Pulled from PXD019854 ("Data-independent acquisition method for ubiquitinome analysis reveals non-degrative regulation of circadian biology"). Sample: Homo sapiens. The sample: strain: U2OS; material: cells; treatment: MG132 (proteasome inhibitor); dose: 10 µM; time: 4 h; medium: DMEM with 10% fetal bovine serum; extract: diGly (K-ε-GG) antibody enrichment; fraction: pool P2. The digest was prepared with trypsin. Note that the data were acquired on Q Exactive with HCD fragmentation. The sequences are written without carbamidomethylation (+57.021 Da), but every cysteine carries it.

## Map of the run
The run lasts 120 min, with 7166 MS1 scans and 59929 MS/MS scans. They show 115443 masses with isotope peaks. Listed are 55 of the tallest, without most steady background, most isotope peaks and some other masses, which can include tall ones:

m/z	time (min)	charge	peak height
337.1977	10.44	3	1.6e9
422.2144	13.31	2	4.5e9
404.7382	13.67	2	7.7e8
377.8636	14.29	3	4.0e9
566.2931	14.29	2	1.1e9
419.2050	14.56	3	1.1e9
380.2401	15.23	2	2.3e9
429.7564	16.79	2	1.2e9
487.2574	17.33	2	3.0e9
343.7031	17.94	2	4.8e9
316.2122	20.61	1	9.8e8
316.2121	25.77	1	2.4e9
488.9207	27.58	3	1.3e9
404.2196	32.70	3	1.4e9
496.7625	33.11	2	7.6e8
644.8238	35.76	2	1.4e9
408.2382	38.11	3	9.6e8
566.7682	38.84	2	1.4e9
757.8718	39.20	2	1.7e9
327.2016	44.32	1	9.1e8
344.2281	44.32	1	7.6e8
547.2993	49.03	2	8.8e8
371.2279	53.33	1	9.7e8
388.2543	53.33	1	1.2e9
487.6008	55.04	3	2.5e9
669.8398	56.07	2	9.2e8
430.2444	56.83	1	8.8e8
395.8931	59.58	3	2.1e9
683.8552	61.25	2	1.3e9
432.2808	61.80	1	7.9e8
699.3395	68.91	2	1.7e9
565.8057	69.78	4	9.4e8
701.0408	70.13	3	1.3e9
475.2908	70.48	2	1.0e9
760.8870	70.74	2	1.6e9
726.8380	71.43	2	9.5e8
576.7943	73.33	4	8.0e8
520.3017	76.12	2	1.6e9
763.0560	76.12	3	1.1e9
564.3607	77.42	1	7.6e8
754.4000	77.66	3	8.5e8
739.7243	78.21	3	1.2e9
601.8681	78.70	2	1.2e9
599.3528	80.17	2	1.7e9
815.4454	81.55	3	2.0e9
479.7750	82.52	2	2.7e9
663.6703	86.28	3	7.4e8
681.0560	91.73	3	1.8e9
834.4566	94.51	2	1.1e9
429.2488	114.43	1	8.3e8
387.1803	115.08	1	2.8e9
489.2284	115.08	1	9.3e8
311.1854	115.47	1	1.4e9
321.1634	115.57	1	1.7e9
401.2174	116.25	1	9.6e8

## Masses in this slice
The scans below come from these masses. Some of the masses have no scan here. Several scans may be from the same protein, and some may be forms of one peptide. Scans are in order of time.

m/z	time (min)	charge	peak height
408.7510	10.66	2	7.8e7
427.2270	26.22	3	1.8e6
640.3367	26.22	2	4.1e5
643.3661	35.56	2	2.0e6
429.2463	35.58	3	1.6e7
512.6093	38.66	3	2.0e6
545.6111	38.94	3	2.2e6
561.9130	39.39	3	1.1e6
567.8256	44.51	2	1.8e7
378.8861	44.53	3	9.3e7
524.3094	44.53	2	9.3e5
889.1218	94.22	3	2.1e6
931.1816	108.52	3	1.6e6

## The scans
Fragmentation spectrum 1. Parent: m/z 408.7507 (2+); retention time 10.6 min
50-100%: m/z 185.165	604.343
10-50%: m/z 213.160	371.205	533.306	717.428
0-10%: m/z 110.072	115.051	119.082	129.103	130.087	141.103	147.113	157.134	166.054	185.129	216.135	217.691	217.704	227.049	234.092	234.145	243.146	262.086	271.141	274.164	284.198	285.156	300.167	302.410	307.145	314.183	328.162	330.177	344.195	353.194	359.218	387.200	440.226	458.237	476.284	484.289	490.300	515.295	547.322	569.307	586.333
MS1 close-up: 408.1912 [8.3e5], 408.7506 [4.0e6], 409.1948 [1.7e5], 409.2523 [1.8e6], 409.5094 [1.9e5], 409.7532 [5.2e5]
Call: VLAGK[GG]SK
How sure: near certain
Annotation:
147.113: y1
234.145: y2
476.284: y3
533.306: y4
604.343: y5
717.428: y6
359.218: y6^2
213.160: b2
284.198: b3
129.103: y1-H2O
130.087: y1-NH3
216.135: y2-H2O
515.295: y4-H2O
586.333: y5-H2O
185.165: a2
157.134: internal-LA-CO
185.129: internal-LA
300.167: internal-GK[GG]
330.177: internal-K[GG]S
371.205: internal-AGK[GG]
387.200: internal-GK[GG]S
458.237: internal-AGK[GG]S
484.289: internal-LAGK[GG]

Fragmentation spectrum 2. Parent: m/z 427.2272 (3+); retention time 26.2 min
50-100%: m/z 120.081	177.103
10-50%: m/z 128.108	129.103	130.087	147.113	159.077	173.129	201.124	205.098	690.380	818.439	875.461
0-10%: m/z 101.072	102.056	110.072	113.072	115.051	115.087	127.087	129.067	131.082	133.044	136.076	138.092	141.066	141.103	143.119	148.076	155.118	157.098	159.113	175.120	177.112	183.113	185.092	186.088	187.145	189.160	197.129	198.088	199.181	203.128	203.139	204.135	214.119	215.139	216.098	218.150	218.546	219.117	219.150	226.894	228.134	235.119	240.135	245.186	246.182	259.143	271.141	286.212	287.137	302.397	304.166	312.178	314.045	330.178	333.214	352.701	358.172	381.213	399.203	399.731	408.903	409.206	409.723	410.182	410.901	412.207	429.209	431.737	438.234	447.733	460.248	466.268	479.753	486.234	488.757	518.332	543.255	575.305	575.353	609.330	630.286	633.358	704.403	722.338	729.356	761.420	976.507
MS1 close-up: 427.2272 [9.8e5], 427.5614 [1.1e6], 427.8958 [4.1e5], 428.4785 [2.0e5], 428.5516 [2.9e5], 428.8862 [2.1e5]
Call: GFVTGGADK[GG]SVK
How sure: near certain
Annotation:
147.113: y1
246.182: y2
333.214: y3
575.353: y4
690.380: y5
761.420: y6
381.213: y6^2
818.439: y7
409.723: y7^2
875.461: y8
438.234: y8^2
976.507: y9
488.757: y9^2
205.098: b2
304.166: b3
129.103: y1-H2O
130.087: y1-NH3
479.753: y9-H2O^2
177.103: a2
101.072: internal-GA-CO
115.051: internal-GG
129.067: internal-GA
131.082: internal-TG-CO
141.066: internal-TG-H2O
159.077: internal-TG
173.129: internal-VT-CO
183.113: internal-VT-H2O
186.088: internal-GGA
198.088: internal-TGG-H2O
201.124: internal-VT
216.098: internal-TGG
287.137: internal-TGGA
330.178: internal-K[GG]S
358.172: internal-DK[GG]
429.209: internal-ADK[GG]
486.234: internal-GADK[GG]
120.081: imm(F)

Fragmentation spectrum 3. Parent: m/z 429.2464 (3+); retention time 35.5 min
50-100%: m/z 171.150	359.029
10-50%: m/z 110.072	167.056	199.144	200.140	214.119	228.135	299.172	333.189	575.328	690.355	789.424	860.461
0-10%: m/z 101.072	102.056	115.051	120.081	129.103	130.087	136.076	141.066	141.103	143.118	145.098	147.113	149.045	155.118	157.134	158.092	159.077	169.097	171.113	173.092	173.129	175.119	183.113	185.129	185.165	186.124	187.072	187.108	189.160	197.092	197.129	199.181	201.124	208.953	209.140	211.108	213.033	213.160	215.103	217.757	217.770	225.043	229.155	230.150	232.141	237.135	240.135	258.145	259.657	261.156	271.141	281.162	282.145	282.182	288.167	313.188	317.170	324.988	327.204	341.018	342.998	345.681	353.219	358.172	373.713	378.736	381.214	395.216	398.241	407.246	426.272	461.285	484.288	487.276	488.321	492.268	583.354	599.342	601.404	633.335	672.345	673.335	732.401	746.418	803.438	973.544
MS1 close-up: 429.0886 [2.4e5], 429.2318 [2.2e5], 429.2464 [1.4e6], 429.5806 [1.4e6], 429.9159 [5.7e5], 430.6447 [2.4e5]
Call: VVNLAVDK[GG]TGR
How sure: near certain
Annotation:
175.119: y1
232.141: y2
333.189: y3
575.328: y4
288.167: y4^2
690.355: y5
345.681: y5^2
789.424: y6
395.216: y6^2
860.461: y7
973.544: y8
487.276: y8^2
199.144: b2
313.188: b3
426.272: b4
158.092: y1-NH3
672.345: y5-H2O
171.150: a2
299.172: internal-NLA
327.204: internal-VNL
398.241: internal-VNLA

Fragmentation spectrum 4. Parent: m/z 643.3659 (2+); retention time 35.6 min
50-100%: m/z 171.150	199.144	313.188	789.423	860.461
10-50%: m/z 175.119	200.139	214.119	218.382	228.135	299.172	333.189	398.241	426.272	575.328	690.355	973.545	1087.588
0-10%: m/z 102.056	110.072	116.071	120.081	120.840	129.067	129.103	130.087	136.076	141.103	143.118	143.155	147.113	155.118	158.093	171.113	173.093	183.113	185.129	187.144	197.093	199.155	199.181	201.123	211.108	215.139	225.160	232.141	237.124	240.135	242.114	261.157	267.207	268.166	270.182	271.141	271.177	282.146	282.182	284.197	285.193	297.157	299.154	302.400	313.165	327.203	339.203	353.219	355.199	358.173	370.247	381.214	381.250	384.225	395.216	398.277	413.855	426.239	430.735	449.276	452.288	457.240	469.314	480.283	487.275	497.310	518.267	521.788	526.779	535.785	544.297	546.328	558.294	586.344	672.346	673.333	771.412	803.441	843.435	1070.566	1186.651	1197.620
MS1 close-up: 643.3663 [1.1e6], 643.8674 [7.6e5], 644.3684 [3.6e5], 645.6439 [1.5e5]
The same neutral mass as scan 3, in a different charge state and at about the same time. Shared peaks include scan 3's y3, y4, y5, y6, y6^2, y7, y8 and y8^2.
Call: VVNLAVDK[GG]TGR
How sure: near certain
Annotation:
175.119: y1
232.141: y2
333.189: y3
575.328: y4
690.355: y5
789.423: y6
395.216: y6^2
860.461: y7
430.735: y7^2
973.545: y8
487.275: y8^2
1087.588: y9
544.297: y9^2
1186.651: y10
199.144: b2
313.188: b3
426.272: b4
497.310: b5
158.093: y1-NH3
672.346: y5-H2O
673.333: y5-NH3
771.412: y6-H2O
843.435: y7-NH3
1070.566: y9-NH3
535.785: y9-NH3^2
480.283: b5-NH3
171.150: a2
285.193: a3
398.277: a4
469.314: a5
143.118: internal-AV-CO
171.113: internal-AV
185.129: internal-LA
200.139: internal-NL-CO
214.119: internal-VN
228.135: internal-NL
284.197: internal-LAV
299.172: internal-NLA
327.203: internal-VNL
358.173: internal-DK[GG]
398.241: internal-VNLA
457.240: internal-VDK[GG]
558.294: internal-VDK[GG]T

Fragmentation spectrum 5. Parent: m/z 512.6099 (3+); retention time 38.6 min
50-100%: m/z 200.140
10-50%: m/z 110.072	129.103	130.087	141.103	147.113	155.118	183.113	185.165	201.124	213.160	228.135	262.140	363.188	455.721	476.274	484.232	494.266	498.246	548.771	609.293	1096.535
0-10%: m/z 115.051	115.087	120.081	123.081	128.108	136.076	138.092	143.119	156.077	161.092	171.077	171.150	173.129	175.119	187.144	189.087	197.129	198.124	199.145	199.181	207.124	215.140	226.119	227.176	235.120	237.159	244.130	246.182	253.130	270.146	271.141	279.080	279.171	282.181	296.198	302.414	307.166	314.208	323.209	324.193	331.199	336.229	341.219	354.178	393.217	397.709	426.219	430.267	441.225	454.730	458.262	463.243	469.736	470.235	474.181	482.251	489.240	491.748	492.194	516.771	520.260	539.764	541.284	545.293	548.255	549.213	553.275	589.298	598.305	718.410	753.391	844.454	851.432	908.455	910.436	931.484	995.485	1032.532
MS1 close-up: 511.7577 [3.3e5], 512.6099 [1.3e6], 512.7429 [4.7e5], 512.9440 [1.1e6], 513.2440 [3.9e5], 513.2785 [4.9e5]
Call: NLLVTSGK[GG]DTM[Oxidation]VK
How sure: near certain
Annotation:
147.113: y1
246.182: y2
393.217: y3
494.266: y4
609.293: y5
851.432: y6
426.219: y6^2
908.455: y7
454.730: y7^2
995.485: y8
498.246: y8^2
1096.535: y9
548.771: y9^2
598.305: y10^2
228.135: b2
341.219: b3
129.103: y1-H2O
130.087: y1-NH3
430.267: y4-CH4SO
545.293: y5-CH4SO
844.454: y7-CH4SO
931.484: y8-CH4SO
489.240: y8-H2O^2
1032.532: y9-CH4SO
516.771: y9-CH4SO^2
539.764: y9-H2O^2
589.298: y10-H2O^2
323.209: b3-H2O
324.193: b3-NH3
200.140: a2
296.198: internal-LVT-H2O
314.208: internal-LVT

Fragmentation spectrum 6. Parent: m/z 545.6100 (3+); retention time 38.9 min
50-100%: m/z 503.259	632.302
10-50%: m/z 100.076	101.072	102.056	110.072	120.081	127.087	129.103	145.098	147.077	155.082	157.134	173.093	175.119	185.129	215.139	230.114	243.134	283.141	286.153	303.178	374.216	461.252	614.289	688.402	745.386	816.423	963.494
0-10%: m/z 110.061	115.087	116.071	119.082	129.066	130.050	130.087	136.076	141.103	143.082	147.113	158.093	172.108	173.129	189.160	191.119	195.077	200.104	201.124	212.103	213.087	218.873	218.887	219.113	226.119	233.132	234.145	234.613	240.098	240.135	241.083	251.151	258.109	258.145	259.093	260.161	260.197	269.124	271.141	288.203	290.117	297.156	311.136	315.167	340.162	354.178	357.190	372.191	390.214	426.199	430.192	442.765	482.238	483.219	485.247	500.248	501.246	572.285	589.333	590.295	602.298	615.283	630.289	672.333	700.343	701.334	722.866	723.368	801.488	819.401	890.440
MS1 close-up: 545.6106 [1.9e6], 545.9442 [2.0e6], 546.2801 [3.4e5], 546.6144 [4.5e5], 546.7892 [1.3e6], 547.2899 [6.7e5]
Call: ATQEK[GG]FALEEAQR
How sure: near certain
Annotation:
175.119: y1
303.178: y2
374.216: y3
503.259: y4
632.302: y5
745.386: y6
816.423: y7
963.494: y8
173.093: b2
430.192: b4
672.333: b5
819.401: b6
890.440: b7
158.093: y1-NH3
286.153: y2-NH3
357.190: y3-NH3
485.247: y4-H2O
614.289: y5-H2O
722.866: y11-H2O^2
155.082: b2-H2O
283.141: b3-H2O
145.098: a2
157.134: internal-AL-CO
172.108: internal-AQ-CO
185.129: internal-AL
191.119: internal-FA-CO
200.104: internal-AQ
212.103: internal-TQ-H2O
215.139: internal-LE-CO
219.113: internal-FA
230.114: internal-TQ
240.098: internal-QE-H2O
241.083: internal-EE-H2O
243.134: internal-LE
258.109: internal-QE
259.093: internal-EE
354.178: internal-EK[GG]-H2O
372.191: internal-EK[GG]
390.214: internal-K[GG]F
461.252: internal-K[GG]FA
482.238: internal-QEK[GG]-H2O
500.248: internal-QEK[GG]
590.295: internal-EK[GG]FA
101.072: imm(Q)
102.056: imm(E)
120.081: imm(F)
723.368: y11-H2O^2 M+1

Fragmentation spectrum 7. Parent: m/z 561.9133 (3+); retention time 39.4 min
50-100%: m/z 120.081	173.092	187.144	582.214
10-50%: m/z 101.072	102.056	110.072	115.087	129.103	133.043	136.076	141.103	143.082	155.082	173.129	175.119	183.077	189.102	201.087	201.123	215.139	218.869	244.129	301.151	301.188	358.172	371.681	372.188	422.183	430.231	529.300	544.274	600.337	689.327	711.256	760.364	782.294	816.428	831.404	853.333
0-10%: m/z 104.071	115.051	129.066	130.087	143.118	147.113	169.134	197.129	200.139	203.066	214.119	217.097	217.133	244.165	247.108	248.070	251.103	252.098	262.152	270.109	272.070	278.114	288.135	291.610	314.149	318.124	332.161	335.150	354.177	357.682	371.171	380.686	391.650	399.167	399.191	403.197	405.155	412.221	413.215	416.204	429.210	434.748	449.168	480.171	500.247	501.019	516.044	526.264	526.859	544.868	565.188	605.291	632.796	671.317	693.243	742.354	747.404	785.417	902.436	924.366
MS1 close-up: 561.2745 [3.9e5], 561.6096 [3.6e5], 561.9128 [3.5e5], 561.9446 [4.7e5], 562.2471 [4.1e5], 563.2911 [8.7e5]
Call: K[GG]DPFSAAAAECSCR
How sure: near certain
Annotation:
175.119: y1
335.150: y2
422.183: y3
582.214: y4
291.610: y4^2
711.256: y5
782.294: y6
391.650: y6^2
853.333: y7
924.366: y8
358.172: b2
689.327: b5
760.364: b6
380.686: b6^2
831.404: b7
416.204: b7^2
902.436: b8
318.124: y2-NH3
405.155: y3-NH3
565.188: y4-NH3
693.243: y5-H2O
671.317: b5-H2O
742.354: b6-H2O
371.681: b6-H2O^2
214.119: internal-AAA
301.151: internal-SAAA
314.149: internal-PFS-H2O
332.161: internal-PFS
403.197: internal-PFSA
102.056: imm(E)
120.081: imm(F)
133.043: imm(C(cam))

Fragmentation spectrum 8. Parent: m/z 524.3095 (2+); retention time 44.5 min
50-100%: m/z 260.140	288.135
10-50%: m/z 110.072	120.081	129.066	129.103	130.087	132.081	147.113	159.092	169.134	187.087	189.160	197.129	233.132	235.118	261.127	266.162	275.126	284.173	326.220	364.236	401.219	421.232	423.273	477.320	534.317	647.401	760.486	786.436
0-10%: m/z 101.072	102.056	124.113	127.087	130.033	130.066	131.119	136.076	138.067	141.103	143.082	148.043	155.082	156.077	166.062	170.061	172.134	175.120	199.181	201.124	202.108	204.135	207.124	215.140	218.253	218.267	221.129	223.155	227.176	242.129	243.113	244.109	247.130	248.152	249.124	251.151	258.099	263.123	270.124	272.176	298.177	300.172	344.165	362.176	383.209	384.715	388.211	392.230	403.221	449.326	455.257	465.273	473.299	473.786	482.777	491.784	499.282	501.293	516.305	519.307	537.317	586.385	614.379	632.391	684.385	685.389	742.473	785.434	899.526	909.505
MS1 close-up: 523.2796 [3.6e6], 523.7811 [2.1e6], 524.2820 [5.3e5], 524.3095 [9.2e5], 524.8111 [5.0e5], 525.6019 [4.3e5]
Call: TWLILHHK
How sure: near certain
Annotation:
147.113: y1
284.173: y2
421.232: y3
534.317: y4
647.401: y5
760.486: y6
473.786: y7^2
288.135: b2
401.219: b3
129.103: y1-H2O
130.087: y1-NH3
266.162: y2-H2O
403.221: y3-H2O
516.305: y4-H2O
465.273: y7-NH3^2
270.124: b2-H2O
383.209: b3-H2O
260.140: a2
364.236: internal-ILH
388.211: internal-LHH
477.320: internal-LILH
501.293: internal-ILHH
110.072: imm(H)
159.092: imm(W)

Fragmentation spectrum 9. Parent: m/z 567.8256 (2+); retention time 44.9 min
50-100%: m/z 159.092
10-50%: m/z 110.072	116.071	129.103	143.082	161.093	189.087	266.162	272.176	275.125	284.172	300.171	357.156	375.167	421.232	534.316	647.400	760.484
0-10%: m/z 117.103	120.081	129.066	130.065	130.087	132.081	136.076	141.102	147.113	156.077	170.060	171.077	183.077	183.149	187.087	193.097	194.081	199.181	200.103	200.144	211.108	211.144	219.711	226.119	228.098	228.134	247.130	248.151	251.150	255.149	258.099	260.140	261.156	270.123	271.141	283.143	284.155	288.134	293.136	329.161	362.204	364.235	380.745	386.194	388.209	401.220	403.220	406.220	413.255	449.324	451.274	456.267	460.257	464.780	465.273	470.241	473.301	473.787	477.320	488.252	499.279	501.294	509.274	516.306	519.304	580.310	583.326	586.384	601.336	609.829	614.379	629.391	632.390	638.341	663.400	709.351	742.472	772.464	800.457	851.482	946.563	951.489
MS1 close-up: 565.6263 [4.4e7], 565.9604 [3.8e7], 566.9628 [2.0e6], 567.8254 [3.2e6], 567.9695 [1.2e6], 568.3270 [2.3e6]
Relative to scan 8, the neutral mass is about 87.03 Da heavier. The two peak together, so the shorter may have broken off the longer in the ion source. The peaks in common include scan 8's y1, y2, y3, y4, y5, y6 and y7^2. Moved by the same mass: scan 8's b2 to 375.167 (b3 here), b3 to 488.252 (b4 here).
Call: STWLILHHK
How sure: near certain
Annotation:
147.113: y1
284.172: y2
421.232: y3
534.316: y4
647.400: y5
760.484: y6
380.745: y6^2
946.563: y7
473.787: y7^2
189.087: b2
375.167: b3
488.252: b4
601.336: b5
851.482: b7
129.103: y1-H2O
130.087: y1-NH3
266.162: y2-H2O
403.220: y3-H2O
516.306: y4-H2O
465.273: y7-NH3^2
171.077: b2-H2O
357.156: b3-H2O
470.241: b4-H2O
583.326: b5-H2O
161.093: a2
460.257: a4
247.130: internal-HH-CO
251.150: internal-LH
260.140: internal-TW-CO
270.123: internal-TW-H2O
272.176: internal-WL-CO
275.125: internal-HH
288.134: internal-TW
300.171: internal-WL
364.235: internal-ILH
388.209: internal-LHH
401.220: internal-TWL
413.255: internal-WLI
477.320: internal-LILH
501.294: internal-ILHH
110.072: imm(H)
159.092: imm(W)

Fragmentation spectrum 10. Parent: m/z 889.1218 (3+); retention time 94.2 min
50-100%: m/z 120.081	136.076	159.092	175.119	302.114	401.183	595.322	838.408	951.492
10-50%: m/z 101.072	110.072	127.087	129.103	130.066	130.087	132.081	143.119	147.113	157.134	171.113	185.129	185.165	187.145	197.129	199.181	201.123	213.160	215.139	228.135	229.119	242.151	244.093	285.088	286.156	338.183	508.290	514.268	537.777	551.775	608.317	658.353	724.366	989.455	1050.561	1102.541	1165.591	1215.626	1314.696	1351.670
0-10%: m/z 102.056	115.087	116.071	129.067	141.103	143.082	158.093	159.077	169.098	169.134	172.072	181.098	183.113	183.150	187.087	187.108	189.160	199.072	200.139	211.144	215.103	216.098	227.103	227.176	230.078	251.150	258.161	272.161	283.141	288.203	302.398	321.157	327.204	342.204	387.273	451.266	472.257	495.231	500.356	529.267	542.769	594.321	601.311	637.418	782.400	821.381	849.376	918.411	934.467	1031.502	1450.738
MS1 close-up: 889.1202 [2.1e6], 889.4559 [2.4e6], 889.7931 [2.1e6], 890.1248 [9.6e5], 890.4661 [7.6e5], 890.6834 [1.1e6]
Call: LASGSK[GG]DTDIIVWDVINESGLYR
How sure: near certain
Annotation:
175.119: y1
338.183: y2
451.266: y3
508.290: y4
595.322: y5
724.366: y6
838.408: y7
951.492: y8
1050.561: y9
1165.591: y10
1351.670: y11
1450.738: y12
185.129: b2
272.161: b3
658.353: b6
989.455: b9
495.231: b9^2
1102.541: b10
551.775: b10^2
1215.626: b11
608.317: b11^2
1314.696: b12
158.093: y1-NH3
321.157: y2-NH3
821.381: y7-NH3
934.467: y8-NH3
542.769: b10-H2O^2
157.134: a2
143.119: internal-GL-CO
159.077: internal-AS
171.113: internal-GL
185.165: internal-IV-CO
187.108: internal-DV-CO
199.181: internal-II-CO
200.139: internal-IN-CO
201.123: internal-DI-CO
213.160: internal-IV
215.103: internal-DV
216.098: internal-ASG
227.176: internal-II
228.135: internal-IN
229.119: internal-DI
244.093: internal-NE
258.161: internal-VW-CO
286.156: internal-VW
302.114: internal-WD
327.204: internal-VIN
342.204: internal-DII
401.183: internal-VWD
514.268: internal-IVWD
102.056: imm(E)
136.076: imm(Y)
159.092: imm(W)

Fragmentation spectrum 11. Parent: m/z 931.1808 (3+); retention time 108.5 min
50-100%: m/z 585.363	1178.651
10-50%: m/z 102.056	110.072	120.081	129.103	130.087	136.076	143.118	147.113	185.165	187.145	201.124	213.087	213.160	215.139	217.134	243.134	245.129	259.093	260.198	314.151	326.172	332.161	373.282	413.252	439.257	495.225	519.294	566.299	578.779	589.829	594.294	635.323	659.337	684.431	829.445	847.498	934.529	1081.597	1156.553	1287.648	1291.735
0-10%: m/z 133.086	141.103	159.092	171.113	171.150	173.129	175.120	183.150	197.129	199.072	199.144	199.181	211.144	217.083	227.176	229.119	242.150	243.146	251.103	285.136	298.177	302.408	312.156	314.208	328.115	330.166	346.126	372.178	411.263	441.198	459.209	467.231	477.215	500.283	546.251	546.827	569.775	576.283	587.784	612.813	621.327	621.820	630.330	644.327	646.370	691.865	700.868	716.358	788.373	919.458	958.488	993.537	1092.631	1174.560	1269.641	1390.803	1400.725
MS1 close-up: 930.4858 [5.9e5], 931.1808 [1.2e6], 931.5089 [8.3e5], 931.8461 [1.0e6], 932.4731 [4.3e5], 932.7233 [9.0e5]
Call: GIK[GG]SSELEESLLVLPFSYVPDILK via the M+1 peak
How sure: near certain
Annotation:
147.113: y1
260.198: y2
373.282: y3
187.145: y3^2
585.363: y5
684.431: y6
847.498: y7
934.529: y8
1081.597: y9
1178.651: y10
589.829: y10^2
1291.735: y11
646.370: y11^2
1390.803: y12
171.113: b2
413.252: b3
500.283: b4
716.358: b6
829.445: b7
958.488: b8
1174.560: b10
587.784: b10^2
1287.648: b11
644.327: b11^2
1400.725: b12
700.868: b12^2
129.103: y1-H2O
130.087: y1-NH3
1156.553: b10-H2O
578.779: b10-H2O^2
1269.641: b11-H2O
635.323: b11-H2O^2
691.865: b12-H2O^2
143.118: a2
173.129: internal-SL-CO
183.150: internal-LP-CO
185.165: internal-LV-CO
197.129: internal-VP
199.072: internal-SE-H2O
199.181: internal-LL-CO
201.124: internal-SL
211.144: internal-LP
213.087: internal-PD
213.160: internal-LV
215.139: internal-EL-CO
217.083: internal-SE
217.134: internal-PF-CO
227.176: internal-LL
229.119: internal-DI
243.134: internal-EL
245.129: internal-PF
251.103: internal-SY
259.093: internal-EE
312.156: internal-VPD
314.151: internal-PFS-H2O
314.208: internal-SLL
326.172: internal-PDI
328.115: internal-EES-H2O
330.166: internal-SEL
332.161: internal-PFS
346.126: internal-EES
372.178: internal-ELE
439.257: internal-PDIL
459.209: internal-SELE
495.225: internal-PFSY
546.251: internal-K[GG]SSE
594.294: internal-PFSYV
102.056: imm(E)
120.081: imm(F)
136.076: imm(Y)

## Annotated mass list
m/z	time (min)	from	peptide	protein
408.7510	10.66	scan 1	VLAGK[GG]SK	GNAS (or a close relative)
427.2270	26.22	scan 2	GFVTGGADK[GG]SVK	WDR3
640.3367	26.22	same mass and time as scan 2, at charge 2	GFVTGGADK[GG]SVK	WDR3
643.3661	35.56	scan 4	VVNLAVDK[GG]TGR	WDR3
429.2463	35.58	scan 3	VVNLAVDK[GG]TGR	WDR3
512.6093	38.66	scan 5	NLLVTSGK[GG]DTM[Oxidation]VK	WDR3
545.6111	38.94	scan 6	ATQEK[GG]FALEEAQR	OSBPL5
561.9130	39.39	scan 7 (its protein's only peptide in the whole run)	K[GG]DPFSAAAAECSCR	GGT7 (rests on one peptide)
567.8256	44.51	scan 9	STWLILHHK	CYB5A
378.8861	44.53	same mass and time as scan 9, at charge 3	STWLILHHK	CYB5A
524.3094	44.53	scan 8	TWLILHHK	CYB5A
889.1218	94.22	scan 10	LASGSK[GG]DTDIIVWDVINESGLYR	WDR3
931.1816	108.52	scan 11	GIK[GG]SSELEESLLVLPFSYVPDILK via the M+1 peak	WDR3

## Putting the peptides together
- Scans 2, 3, 4, 5, 10 and 11: 5 peptides of WD repeat-containing protein 3 (WDR3, Q9UNX4). These scans cover residues 122-144, 162-174, 282-292, 510-521 and 814-837 of its 943 residues.
- Scans 8 and 9: 2 peptides of Cytochrome b5 (CYB5A, P00167). These scans cover residues 25-33 of its 134 residues.